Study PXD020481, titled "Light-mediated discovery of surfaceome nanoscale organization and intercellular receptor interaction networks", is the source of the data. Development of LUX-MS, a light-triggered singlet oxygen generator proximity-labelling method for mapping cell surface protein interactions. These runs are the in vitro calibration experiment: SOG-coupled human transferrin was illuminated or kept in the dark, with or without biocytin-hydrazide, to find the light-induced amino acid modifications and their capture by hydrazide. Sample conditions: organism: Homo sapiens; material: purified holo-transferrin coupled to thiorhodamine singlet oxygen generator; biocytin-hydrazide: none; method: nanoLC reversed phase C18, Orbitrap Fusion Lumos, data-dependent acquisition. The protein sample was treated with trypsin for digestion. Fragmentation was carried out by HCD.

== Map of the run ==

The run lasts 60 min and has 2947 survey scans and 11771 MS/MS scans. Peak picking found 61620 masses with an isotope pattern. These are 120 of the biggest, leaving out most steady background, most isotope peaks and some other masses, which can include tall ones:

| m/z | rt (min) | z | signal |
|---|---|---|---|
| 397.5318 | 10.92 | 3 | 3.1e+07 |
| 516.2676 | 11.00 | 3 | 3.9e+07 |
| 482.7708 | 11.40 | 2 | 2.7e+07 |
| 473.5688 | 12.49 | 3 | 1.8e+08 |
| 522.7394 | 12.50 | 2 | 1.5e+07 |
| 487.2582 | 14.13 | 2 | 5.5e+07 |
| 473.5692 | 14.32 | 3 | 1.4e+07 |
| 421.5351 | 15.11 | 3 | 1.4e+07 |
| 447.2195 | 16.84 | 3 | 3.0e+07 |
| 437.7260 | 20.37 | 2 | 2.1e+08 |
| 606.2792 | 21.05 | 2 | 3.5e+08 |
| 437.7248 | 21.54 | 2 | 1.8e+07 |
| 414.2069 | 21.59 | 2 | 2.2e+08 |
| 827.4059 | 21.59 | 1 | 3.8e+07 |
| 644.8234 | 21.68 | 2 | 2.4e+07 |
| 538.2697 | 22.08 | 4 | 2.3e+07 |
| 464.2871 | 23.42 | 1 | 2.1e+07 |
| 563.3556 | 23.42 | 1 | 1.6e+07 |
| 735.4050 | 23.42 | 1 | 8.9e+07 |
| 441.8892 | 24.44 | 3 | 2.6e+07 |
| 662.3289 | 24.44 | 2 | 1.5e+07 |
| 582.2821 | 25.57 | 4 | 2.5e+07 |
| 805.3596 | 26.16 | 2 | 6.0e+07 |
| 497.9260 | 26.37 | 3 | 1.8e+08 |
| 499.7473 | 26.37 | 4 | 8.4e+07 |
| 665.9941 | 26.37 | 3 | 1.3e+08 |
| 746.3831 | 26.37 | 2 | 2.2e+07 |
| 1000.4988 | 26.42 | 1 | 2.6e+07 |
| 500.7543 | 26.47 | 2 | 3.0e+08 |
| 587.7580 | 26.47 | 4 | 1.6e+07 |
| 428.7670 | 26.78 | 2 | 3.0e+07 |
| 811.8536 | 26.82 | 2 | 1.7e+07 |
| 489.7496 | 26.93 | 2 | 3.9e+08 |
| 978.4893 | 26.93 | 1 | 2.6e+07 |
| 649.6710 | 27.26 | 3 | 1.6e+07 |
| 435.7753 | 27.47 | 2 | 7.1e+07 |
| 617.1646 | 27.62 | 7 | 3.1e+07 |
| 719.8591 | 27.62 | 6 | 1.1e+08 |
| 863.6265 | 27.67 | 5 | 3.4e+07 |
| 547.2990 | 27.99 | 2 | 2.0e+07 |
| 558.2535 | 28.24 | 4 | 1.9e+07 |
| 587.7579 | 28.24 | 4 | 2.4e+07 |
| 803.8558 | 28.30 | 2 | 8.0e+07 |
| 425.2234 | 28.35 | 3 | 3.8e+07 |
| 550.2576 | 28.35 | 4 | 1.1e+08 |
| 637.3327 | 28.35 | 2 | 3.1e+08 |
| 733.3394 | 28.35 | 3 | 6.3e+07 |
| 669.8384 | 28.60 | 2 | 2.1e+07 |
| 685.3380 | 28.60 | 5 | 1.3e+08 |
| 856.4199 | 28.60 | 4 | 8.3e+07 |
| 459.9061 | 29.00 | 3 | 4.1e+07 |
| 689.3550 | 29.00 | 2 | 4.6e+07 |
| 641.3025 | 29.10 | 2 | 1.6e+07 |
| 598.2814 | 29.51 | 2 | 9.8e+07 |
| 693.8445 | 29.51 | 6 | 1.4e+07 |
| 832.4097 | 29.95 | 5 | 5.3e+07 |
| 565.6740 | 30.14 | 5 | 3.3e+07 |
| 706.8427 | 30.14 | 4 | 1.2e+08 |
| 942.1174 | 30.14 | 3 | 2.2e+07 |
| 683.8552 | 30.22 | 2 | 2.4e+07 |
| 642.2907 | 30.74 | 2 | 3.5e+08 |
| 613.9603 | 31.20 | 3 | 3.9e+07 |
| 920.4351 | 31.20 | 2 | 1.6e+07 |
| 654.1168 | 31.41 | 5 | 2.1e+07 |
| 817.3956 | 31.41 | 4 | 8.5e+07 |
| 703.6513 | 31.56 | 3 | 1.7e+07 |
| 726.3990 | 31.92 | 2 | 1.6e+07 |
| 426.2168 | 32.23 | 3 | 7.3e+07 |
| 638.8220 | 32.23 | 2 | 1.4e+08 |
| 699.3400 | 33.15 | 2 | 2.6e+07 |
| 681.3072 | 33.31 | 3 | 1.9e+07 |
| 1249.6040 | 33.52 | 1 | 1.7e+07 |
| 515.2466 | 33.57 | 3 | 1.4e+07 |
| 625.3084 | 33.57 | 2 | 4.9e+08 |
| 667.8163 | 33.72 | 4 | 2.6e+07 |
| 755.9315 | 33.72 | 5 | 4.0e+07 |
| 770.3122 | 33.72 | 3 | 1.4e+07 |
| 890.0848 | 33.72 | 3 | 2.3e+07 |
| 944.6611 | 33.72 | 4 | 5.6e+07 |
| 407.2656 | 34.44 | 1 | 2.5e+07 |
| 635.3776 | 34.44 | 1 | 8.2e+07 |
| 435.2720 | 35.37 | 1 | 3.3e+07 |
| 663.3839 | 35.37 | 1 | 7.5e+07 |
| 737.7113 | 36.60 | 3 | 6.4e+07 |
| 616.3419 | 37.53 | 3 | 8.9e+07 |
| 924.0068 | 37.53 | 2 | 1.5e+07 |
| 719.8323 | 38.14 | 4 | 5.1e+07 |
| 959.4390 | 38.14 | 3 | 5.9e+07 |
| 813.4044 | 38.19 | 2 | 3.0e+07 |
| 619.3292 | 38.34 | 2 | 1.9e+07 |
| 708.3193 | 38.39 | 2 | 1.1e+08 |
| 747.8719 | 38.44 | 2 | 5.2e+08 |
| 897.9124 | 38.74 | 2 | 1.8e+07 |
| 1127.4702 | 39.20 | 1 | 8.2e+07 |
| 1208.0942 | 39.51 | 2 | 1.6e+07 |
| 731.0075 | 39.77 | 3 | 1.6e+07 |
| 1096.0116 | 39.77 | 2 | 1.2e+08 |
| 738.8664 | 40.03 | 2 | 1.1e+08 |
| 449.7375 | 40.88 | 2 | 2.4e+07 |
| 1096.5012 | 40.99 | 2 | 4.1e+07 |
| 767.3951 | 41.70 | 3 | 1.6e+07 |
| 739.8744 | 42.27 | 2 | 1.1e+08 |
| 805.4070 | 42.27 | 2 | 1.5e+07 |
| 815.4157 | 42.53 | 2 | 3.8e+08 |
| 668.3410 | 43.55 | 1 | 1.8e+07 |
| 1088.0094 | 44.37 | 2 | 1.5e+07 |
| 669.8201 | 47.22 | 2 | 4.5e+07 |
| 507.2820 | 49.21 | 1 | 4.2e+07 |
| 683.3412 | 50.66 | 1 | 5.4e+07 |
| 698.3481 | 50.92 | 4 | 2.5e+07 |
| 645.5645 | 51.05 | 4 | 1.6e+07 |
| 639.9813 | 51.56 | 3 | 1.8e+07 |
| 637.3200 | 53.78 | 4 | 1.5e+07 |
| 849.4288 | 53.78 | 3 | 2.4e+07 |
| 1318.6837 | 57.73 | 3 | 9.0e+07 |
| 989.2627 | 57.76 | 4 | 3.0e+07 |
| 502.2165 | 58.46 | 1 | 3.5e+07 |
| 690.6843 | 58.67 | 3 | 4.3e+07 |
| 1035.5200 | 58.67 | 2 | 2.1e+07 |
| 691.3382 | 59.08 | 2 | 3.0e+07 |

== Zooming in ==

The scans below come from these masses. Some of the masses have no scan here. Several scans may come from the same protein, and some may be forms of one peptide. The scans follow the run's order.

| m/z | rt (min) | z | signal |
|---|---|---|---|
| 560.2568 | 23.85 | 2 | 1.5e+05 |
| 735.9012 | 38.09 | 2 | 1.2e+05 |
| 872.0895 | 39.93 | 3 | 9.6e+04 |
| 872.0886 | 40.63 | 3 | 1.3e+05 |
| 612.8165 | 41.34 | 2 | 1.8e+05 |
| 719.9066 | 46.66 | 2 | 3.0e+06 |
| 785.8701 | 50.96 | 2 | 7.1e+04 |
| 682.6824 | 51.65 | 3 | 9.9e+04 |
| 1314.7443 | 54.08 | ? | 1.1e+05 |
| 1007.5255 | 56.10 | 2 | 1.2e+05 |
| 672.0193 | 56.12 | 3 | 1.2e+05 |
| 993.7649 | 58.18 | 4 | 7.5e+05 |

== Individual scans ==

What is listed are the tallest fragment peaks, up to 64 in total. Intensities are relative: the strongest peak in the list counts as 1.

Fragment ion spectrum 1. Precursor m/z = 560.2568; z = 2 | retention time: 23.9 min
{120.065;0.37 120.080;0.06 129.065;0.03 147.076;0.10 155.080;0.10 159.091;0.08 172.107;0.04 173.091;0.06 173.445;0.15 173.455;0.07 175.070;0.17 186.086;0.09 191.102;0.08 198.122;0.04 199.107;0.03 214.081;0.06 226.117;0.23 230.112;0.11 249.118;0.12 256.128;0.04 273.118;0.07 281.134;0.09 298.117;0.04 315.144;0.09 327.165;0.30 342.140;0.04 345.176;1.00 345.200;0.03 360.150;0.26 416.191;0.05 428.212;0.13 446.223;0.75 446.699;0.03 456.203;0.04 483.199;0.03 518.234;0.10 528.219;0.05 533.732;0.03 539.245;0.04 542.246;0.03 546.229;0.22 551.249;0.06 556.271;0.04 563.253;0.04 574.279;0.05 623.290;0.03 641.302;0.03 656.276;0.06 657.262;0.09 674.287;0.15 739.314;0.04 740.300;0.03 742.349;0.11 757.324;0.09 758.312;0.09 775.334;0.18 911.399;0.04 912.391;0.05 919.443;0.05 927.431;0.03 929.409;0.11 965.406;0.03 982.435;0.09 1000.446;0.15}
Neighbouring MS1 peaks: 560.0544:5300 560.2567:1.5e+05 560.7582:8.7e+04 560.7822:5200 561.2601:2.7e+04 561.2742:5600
Interpreted peaks:
mz,ion
120.065,y1 +T
191.102,y2 +A
345.176,y4 +PG
446.223,y5 +T
574.279,y6 +Q
175.070,b2 +SS
360.150,b4 +GQ
546.229,b5 +W
674.287,b6 +Q
775.334,b7 +T
929.409,b9 +PG
1000.446,b10 +A
173.091,y2-H2O
230.112,y3-H2O
327.165,y4-H2O
428.212,y5-H2O
556.271,y6-H2O
742.349,y7-H2O
927.431,y9-H2O
214.081,b3-H2O
342.140,b4-H2O
528.219,b5-H2O
656.276,b6-H2O
657.262,b6-NH3
757.324,b7-H2O
758.312,b7-NH3
911.399,b9-H2O
982.435,b10-H2O
147.076,a2
518.234,a5
551.249,p-H2O^2
129.065,int GA
155.080,int PG
186.086,int GQ
199.107,int TP
226.117,int PGA
256.128,int TPG
273.118,int SGQ
315.144,int QW
416.191,int WQT
159.091,immonium W
Possible peptides:
1. SSGQWQTPGAT: 99%

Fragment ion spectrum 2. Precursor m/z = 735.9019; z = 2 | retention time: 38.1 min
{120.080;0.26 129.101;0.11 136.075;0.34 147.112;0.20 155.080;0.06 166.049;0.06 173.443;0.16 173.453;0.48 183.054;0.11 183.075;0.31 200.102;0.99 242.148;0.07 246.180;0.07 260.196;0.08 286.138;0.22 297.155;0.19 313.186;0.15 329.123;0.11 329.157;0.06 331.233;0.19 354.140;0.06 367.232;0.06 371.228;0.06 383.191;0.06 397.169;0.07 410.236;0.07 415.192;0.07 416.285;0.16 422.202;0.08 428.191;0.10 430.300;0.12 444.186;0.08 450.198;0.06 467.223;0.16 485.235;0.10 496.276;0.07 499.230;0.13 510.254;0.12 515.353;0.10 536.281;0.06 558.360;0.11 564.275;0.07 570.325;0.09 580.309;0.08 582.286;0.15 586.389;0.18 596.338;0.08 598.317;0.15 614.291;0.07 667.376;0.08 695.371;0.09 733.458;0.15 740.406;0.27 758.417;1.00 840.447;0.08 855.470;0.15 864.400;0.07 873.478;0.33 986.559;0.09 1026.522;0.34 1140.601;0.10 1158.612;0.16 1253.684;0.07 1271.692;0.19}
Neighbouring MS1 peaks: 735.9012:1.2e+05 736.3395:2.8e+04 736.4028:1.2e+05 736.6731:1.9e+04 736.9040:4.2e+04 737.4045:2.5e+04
Interpreted peaks:
mz,ion
147.112,y1 +K
260.196,y2 +I
331.233,y3 +A
430.300,y4 +V
558.360,y5 +Q
873.478,y7 +PW[Dioxidation]
986.559,y8 +L
1158.612,y10 +GD
1271.692,y11 +L
200.102,b2 +AQ
313.186,b3 +L
485.235,b5 +GD
598.317,b6 +L
695.371,b7 +P
129.101,y1-H2O
1140.601,y10-H2O
1253.684,y11-H2O
183.075,b2-NH3
467.223,b5-H2O
580.309,b6-H2O
570.325,a6
667.376,a7
286.138,int LGD
383.191,int GDLP
444.186,int PW[Dioxidation]Q
614.291,int PW[Dioxidation]QVA
Possible peptides:
1. AQLGDLPW[Dioxidation]QVAIK: 90%

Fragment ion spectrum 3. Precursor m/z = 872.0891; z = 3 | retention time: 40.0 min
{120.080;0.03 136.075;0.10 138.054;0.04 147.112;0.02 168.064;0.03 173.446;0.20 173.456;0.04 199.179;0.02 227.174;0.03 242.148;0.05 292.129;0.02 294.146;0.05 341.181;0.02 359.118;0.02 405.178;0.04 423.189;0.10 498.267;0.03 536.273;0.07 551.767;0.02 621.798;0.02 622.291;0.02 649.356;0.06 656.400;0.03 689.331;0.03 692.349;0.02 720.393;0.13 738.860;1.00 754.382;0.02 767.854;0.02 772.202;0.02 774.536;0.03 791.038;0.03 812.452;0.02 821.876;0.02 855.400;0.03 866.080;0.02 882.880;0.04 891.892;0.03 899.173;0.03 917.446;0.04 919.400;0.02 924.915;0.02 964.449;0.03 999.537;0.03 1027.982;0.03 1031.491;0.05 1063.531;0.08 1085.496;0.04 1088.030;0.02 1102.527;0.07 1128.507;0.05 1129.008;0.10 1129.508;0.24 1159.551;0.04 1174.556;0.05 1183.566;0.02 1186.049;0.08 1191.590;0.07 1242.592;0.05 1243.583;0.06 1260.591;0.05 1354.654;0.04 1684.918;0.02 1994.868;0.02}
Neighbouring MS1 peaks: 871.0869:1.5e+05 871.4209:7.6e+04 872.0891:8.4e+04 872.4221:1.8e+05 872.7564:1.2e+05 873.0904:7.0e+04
Interpreted peaks:
mz,ion
147.112,y1 +K
294.146,y2 +M[Oxidation]
423.189,y3 +E
536.273,y4 +I
649.356,y5 +L
720.393,y6 +A
1063.531,y9 +N[Deamidated]DI
1191.590,y10 +Q
1354.654,y11 +Y
227.174,b2 +II
754.382,b6
917.446,b7 +Y
1031.491,b8 +N
1102.527,b9 +A
551.767,b9^2
1159.551,b10 +G
1260.591,b11 +T
405.178,y3-H2O
999.537,y9-CH4SO
1174.556,y10-NH3
1085.496,b9-NH3
1242.592,b11-H2O
1243.583,b11-NH3
621.798,b11-H2O^2
622.291,b11-NH3^2
767.854,b13-NH3^2
882.880,b15-NH3^2
1088.030,b19-NH3^2
199.179,a2
866.080,p-H2O^3
292.129,int YQ
359.118,int QN[Deamidated]D
120.080,immonium F
136.075,immonium Y
Possible peptides:
1. IIFHENYNAGTYQN[Deamidated]DIALIEM[Oxidation]K: 95%

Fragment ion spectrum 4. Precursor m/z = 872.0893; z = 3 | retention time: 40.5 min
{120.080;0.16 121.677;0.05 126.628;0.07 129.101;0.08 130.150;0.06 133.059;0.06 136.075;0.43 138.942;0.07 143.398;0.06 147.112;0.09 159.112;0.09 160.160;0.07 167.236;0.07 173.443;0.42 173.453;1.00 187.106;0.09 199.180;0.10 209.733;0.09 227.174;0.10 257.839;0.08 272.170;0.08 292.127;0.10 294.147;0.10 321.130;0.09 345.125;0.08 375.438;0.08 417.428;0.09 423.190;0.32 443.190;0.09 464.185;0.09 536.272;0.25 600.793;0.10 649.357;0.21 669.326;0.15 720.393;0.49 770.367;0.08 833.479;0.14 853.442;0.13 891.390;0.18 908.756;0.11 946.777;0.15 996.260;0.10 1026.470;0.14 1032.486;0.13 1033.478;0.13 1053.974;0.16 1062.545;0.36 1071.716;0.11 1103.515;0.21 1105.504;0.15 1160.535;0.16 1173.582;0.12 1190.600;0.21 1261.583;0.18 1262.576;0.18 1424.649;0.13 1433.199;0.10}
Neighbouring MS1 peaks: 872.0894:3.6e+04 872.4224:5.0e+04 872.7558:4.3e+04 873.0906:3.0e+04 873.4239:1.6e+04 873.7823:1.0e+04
Same precursor as scan 3 and at about the same time. A modification may sit on another residue here, which would move the fragments between the two sites. The peaks in common include scan 3's b2, y1, y2, y3, y4, y5 and y6.
Interpreted peaks:
mz,ion
147.112,y1 +K
294.147,y2 +M[Oxidation]
423.190,y3 +E
536.272,y4 +I
649.357,y5 +L
720.393,y6 +A
833.479,y7 +I
1062.545,y9 +ND
1190.600,y10 +Q
227.174,b2 +II
1032.486,b8
1103.515,b9 +A
1160.535,b10 +G
1261.583,b11 +T
1424.649,b12 +Y
891.390,b15^2 +QND
129.101,y1-H2O
1173.582,y10-NH3
199.180,a2
292.127,int YQ
120.080,immonium F
136.075,immonium Y
Possible peptides:
1. IIFHENYN[Deamidated]AGTYQNDIALIEM[Oxidation]K: 55%
2. IIFHEN[Deamidated]YNAGTYQNDIALIEM[Oxidation]K: 40%
Same sequence; the site is what is uncertain.

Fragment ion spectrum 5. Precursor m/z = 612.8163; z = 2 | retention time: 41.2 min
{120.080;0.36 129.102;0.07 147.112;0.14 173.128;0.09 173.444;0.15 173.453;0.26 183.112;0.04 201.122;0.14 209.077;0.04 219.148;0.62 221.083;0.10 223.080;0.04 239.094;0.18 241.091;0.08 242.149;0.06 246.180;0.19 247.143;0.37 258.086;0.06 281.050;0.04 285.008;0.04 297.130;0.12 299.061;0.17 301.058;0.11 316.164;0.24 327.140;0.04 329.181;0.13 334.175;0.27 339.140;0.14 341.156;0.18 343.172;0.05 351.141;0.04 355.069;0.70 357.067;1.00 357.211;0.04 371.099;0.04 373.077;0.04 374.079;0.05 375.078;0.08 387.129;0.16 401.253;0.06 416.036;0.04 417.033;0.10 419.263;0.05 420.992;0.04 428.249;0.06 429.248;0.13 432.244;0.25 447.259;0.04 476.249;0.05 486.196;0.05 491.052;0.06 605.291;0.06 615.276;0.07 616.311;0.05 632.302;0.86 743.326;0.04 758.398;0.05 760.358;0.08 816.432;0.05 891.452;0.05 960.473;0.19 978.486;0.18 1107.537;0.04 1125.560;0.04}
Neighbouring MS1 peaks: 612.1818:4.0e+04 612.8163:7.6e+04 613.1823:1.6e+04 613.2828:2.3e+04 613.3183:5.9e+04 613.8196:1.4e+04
Interpreted peaks:
mz,ion
147.112,y1 +K
246.180,y2 +V
432.244,y4 +GE
891.452,y7 +LQW[Dioxidation]
978.486,y8 +S
1125.560,y9 +F
247.143,b2 +VF
334.175,b3 +S
447.259,b4 +L
129.102,y1-H2O
357.211,y3-H2O
632.302,y5-H2O
760.358,y6-H2O
960.473,y8-H2O
1107.537,y9-H2O
316.164,b3-H2O
429.248,b4-H2O
219.148,a2
419.263,a4
173.128,int SL-CO
183.112,int SL-H2O
201.122,int SL
242.149,int LQ
329.181,int SLQ
476.249,int FSLQ
120.080,immonium F
Possible peptides:
1. VFSLQW[Dioxidation]GEVK: 90%

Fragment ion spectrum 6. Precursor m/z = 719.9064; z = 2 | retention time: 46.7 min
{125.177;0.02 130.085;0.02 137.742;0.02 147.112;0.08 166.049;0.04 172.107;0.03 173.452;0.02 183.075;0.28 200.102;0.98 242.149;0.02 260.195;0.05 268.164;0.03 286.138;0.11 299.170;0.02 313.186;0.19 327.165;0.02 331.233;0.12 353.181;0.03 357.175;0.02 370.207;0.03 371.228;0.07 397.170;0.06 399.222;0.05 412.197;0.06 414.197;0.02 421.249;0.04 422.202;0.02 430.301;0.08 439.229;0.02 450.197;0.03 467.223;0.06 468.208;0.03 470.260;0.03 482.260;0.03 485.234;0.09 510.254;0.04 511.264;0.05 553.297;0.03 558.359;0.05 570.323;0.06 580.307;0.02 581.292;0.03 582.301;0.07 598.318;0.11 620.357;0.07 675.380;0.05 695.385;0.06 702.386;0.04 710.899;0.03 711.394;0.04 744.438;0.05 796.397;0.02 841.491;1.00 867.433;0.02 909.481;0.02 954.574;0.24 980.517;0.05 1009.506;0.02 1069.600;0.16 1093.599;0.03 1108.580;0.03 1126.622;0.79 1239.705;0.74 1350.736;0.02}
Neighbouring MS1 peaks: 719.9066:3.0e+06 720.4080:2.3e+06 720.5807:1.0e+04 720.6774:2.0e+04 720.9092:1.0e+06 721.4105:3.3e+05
Relative to scan 2, the neutral mass is about 31.99 Da lighter. Shared peaks include scan 2's b3, b5, b6, y1, y2, y3, y4 and y5. Shifted by that mass: scan 2's y7 to 841.491, y8 to 954.574, y10 to 1126.622, y11 to 1239.705.
Interpreted peaks:
mz,ion
147.112,y1 +K
260.195,y2 +I
331.233,y3 +A
430.301,y4 +V
558.359,y5 +Q
744.438,y6 +W
841.491,y7 +P
421.249,y7^2
954.574,y8 +L
1069.600,y9 +D
1126.622,y10 +G
1239.705,y11 +L
620.357,y11^2
200.102,b2 +AQ
313.186,b3 +L
370.207,b4 +G
485.234,b5 +D
598.318,b6 +L
1009.506,b9 +PWQ
1108.580,b10 +V
130.085,y1-NH3
1350.736,y12-NH3
675.380,y12-H2O^2
183.075,b2-NH3
353.181,b4-NH3
467.223,b5-H2O
468.208,b5-NH3
580.307,b6-H2O
581.292,b6-NH3
172.107,a2
570.323,a6
710.899,p-H2O^2
711.394,p-NH3^2
242.149,int QL
286.138,int LGD
299.170,int QLG
399.222,int LGDL
412.197,int PWQ
414.197,int QLGD
511.264,int PWQV
582.301,int PWQVA
695.385,int PWQVAI
Possible peptides:
1. AQLGDLPWQVAIK: 99%

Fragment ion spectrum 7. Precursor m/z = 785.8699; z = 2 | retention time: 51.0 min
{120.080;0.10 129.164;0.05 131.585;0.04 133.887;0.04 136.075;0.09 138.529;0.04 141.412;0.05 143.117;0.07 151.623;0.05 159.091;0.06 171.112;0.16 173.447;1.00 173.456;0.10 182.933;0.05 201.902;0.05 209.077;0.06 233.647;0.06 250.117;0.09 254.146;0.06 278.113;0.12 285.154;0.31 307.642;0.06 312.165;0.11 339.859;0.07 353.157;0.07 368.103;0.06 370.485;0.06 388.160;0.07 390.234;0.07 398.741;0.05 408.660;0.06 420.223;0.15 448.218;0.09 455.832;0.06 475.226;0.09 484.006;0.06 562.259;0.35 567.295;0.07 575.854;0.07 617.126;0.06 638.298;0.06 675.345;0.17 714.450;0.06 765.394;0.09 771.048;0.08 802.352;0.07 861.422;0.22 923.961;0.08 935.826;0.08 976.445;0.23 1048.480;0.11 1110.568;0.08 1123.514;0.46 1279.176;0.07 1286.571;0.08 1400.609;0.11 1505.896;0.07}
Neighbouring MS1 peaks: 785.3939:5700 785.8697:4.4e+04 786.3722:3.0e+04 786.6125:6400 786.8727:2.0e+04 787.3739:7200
Interpreted peaks:
mz,ion
312.165,y3 +HVG
475.226,y4 +Y
562.259,y5 +S
675.345,y6 +I
861.422,y7 +W
976.445,y8 +D
1123.514,y9 +F
1286.571,y10 +Y
1400.609,y11 +N
171.112,b2 +VA
285.154,b3 +N
448.218,b4 +Y
143.117,a2
420.223,a4
250.117,int NY-CO
278.113,int NY
388.160,int SYH
120.080,immonium F
136.075,immonium Y
159.091,immonium W
Possible peptides:
1. VANYFDWISYHVG: 99%

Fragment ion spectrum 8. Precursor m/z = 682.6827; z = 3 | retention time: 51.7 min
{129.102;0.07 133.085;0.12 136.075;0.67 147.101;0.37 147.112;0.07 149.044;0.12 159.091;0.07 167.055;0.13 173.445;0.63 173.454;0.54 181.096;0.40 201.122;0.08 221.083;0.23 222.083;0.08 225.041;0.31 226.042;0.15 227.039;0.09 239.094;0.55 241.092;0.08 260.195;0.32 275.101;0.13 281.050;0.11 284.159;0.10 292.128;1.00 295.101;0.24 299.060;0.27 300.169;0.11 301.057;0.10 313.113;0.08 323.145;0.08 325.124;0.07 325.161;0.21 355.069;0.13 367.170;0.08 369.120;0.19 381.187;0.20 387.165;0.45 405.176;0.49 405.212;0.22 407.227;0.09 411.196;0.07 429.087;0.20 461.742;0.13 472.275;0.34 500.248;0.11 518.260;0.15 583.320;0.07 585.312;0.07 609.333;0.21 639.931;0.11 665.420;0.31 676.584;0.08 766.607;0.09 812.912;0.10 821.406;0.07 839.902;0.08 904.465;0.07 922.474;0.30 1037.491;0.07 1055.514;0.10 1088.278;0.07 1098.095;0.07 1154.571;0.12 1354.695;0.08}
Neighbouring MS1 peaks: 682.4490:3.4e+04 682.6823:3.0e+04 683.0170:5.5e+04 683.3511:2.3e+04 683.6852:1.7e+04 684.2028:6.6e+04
Interpreted peaks:
mz,ion
147.112,y1 +K
260.195,y2 +L
472.275,y4 +PD
609.333,y5 +H
1055.514,y8 +DW[Dioxidation]I
1154.571,y9 +V
1354.695,y11 +TV
821.406,y13^2 +WT
292.128,b2 +YQ
405.212,b3 +I
129.102,y1-H2O
922.474,y7-H2O
461.742,y7-H2O^2
275.101,b2-NH3
136.075,immonium Y
159.091,immonium W
Possible peptides:
1. YQIWTTVVDW[Dioxidation]IHPDLK: 85%
2. other: 15%

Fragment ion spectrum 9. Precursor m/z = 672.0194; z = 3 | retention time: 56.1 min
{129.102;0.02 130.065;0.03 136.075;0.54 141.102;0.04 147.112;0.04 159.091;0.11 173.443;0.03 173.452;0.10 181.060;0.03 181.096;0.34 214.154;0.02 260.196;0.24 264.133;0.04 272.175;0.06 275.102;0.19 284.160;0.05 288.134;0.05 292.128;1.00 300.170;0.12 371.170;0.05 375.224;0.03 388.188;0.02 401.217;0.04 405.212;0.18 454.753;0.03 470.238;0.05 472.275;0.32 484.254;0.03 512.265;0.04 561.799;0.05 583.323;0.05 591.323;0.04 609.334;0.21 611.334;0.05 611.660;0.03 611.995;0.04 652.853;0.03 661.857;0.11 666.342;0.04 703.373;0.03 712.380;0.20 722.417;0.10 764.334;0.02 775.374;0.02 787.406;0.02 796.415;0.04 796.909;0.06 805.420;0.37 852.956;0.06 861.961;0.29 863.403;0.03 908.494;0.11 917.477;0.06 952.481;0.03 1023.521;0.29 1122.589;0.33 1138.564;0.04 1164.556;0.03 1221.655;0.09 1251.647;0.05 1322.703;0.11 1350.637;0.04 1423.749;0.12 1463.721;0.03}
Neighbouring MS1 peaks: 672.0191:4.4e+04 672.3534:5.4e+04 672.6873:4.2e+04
Compared with scan 8, this peptide measures about 31.99 Da lighter. The peaks in common include scan 8's b2, b3, y1, y2, y4 and y5. Moved by the same mass, divided by the ion's charge: scan 8's y8 to 1023.521, y9 to 1122.589, y11 to 1322.703, y13^2 to 805.420.
Interpreted peaks:
mz,ion
147.112,y1 +K
260.196,y2 +L
375.224,y3 +D
472.275,y4 +P
609.334,y5 +H
722.417,y6 +I
908.494,y7 +W
454.753,y7^2
1023.521,y8 +D
512.265,y8^2
1122.589,y9 +V
561.799,y9^2
1221.655,y10 +V
611.334,y10^2
1322.703,y11 +T
661.857,y11^2
1423.749,y12 +T
712.380,y12^2
805.420,y13^2 +W
861.961,y14^2 +I
292.128,b2 +YQ
405.212,b3 +I
129.102,y1-H2O
591.323,y5-H2O
652.853,y11-H2O^2
703.373,y12-H2O^2
796.415,y13-H2O^2
796.909,y13-NH3^2
852.956,y14-H2O^2
917.477,y15-NH3^2
275.102,b2-NH3
388.188,b3-NH3
775.374,b6-H2O
264.133,a2
666.342,p-NH3^3
272.175,int IW-CO
288.134,int WT
300.170,int IW
401.217,int IWT
136.075,immonium Y
159.091,immonium W
Possible peptides:
1. YQIWTTVVDWIHPDLK: 99%

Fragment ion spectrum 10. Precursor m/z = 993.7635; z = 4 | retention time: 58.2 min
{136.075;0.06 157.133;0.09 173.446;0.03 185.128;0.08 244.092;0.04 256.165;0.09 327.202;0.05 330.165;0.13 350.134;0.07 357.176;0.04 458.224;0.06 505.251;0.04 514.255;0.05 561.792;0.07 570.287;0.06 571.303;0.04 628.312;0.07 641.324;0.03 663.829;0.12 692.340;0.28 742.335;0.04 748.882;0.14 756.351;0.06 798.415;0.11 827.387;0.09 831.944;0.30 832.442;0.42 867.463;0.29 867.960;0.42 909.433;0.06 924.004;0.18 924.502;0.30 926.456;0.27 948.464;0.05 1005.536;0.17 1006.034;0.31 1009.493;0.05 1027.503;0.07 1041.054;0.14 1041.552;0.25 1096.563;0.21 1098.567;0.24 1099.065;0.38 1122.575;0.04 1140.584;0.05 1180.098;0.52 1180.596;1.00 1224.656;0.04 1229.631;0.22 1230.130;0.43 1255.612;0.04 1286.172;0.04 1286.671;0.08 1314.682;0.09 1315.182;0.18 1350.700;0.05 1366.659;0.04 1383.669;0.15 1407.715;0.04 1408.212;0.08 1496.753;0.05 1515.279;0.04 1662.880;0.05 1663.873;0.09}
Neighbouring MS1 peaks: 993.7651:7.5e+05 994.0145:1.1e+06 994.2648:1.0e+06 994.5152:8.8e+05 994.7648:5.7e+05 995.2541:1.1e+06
Interpreted peaks: none made
Possible peptides: unidentified

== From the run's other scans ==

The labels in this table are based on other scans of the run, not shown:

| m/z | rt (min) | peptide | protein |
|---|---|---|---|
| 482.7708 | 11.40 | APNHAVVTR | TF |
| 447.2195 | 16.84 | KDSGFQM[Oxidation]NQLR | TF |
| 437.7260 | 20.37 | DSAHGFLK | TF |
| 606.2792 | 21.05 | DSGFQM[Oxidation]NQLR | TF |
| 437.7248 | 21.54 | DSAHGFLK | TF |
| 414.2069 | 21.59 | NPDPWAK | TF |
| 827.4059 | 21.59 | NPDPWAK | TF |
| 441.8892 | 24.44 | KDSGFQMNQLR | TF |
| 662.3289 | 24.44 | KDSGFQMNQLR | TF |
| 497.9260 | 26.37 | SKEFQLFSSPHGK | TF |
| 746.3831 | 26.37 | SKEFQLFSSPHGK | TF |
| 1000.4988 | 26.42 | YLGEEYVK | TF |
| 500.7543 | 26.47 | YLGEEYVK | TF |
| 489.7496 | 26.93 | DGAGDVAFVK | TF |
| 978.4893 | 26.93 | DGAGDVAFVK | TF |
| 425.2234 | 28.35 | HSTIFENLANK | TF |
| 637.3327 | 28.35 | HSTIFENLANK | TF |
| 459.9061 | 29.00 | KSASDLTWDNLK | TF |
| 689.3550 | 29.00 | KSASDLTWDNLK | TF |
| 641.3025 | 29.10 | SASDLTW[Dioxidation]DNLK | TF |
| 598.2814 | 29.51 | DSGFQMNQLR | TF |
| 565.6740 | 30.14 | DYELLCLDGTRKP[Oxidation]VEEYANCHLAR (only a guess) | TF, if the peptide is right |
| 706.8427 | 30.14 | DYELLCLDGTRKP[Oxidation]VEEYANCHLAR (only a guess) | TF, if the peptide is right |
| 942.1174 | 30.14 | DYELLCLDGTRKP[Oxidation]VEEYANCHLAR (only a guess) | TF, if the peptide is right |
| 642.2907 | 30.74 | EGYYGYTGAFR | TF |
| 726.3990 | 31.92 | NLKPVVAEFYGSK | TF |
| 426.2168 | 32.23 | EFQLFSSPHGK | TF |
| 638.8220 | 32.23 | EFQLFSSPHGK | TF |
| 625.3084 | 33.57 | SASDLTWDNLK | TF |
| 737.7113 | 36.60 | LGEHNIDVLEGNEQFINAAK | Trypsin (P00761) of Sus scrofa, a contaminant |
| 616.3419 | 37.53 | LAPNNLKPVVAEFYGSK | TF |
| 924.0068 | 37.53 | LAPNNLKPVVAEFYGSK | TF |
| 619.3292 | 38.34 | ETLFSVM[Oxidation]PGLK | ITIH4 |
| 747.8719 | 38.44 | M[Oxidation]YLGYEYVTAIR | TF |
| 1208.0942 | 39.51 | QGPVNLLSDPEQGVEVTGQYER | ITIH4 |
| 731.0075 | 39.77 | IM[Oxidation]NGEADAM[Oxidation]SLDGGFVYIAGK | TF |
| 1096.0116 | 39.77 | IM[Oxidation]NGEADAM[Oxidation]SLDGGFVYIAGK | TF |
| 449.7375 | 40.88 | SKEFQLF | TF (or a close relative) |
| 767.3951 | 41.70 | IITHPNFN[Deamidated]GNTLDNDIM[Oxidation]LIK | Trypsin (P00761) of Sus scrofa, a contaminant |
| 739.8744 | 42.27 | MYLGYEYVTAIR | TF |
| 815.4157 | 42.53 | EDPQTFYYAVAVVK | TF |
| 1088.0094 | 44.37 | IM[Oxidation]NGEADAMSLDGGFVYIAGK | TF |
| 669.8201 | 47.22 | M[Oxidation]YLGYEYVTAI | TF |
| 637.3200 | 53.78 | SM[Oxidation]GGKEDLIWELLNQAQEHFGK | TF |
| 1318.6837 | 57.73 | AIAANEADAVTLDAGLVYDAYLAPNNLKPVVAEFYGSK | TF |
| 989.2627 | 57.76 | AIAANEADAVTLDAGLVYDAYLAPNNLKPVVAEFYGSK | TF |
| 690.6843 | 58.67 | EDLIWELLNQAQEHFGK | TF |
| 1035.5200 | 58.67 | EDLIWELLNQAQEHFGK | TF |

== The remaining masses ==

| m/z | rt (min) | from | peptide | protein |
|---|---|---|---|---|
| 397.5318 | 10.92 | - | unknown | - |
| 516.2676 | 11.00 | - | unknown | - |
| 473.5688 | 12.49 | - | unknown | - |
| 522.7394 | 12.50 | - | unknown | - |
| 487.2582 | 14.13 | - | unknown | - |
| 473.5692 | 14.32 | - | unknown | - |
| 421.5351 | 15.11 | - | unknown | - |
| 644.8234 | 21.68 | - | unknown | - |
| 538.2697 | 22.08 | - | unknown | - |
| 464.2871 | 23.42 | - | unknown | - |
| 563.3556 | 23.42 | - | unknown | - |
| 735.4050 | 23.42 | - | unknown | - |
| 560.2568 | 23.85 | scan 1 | SSGQWQTPGAT | C2 |
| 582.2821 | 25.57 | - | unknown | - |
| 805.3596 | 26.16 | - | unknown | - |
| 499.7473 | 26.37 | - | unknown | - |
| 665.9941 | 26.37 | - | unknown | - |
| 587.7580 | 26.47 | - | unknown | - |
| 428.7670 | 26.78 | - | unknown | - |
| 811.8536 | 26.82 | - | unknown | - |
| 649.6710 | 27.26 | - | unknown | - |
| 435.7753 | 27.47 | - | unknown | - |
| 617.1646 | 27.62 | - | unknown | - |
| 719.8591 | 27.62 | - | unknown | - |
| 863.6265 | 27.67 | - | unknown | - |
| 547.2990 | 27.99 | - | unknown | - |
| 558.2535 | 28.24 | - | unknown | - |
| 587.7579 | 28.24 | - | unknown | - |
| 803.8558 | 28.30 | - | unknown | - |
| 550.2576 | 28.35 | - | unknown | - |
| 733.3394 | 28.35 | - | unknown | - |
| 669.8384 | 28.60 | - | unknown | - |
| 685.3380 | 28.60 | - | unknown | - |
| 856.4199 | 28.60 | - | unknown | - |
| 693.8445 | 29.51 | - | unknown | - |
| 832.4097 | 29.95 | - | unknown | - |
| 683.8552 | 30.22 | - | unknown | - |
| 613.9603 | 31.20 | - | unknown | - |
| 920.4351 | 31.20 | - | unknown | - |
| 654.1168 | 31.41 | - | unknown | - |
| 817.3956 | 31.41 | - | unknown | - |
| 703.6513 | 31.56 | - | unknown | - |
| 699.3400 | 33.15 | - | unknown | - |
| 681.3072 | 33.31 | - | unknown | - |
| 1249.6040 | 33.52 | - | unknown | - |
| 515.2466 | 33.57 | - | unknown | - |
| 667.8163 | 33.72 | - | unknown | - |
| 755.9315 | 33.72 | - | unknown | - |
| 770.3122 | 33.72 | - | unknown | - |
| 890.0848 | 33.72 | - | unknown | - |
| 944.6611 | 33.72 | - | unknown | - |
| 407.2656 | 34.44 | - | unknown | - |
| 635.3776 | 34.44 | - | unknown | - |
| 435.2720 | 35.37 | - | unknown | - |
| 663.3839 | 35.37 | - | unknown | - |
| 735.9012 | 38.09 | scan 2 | AQLGDLPW[Dioxidation]QVAIK | CFI |
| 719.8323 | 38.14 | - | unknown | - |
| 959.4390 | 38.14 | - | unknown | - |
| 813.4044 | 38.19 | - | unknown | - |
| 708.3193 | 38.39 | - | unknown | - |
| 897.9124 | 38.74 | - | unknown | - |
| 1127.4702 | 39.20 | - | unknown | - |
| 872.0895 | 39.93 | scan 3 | IIFHENYNAGTYQN[Deamidated]DIALIEM[Oxidation]K | CFI |
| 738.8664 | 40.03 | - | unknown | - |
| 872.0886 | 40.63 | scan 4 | IIFHENYN[Deamidated]AGTYQNDIALIEM[Oxidation]K (site uncertain) | CFI |
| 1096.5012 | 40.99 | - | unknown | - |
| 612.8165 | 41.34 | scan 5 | VFSLQW[Dioxidation]GEVK | CFI |
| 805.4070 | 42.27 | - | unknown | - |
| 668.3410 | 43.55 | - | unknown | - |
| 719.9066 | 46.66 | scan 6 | AQLGDLPWQVAIK | CFI |
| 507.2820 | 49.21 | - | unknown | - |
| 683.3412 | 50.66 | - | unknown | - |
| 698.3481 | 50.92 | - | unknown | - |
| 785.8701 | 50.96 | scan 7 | VANYFDWISYHVG | CFI |
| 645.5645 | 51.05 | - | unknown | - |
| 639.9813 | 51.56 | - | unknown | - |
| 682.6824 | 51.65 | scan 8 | YQIWTTVVDW[Dioxidation]IHPDLK | CFI |
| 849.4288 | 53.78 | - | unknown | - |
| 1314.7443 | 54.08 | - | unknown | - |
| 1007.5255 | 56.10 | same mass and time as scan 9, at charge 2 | YQIWTTVVDWIHPDLK | CFI |
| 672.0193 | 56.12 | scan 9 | YQIWTTVVDWIHPDLK | CFI |
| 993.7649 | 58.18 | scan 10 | unknown | - |
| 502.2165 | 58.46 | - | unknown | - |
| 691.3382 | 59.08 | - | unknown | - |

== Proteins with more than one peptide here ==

- Scans 2, 3, 4, 5, 6, 7, 8 and 9: 5 peptides of Complement factor I (CFI, P05156). These scans cover residues 346-358, 390-405, 415-436, 481-490 and 562-574 of its 583 residues.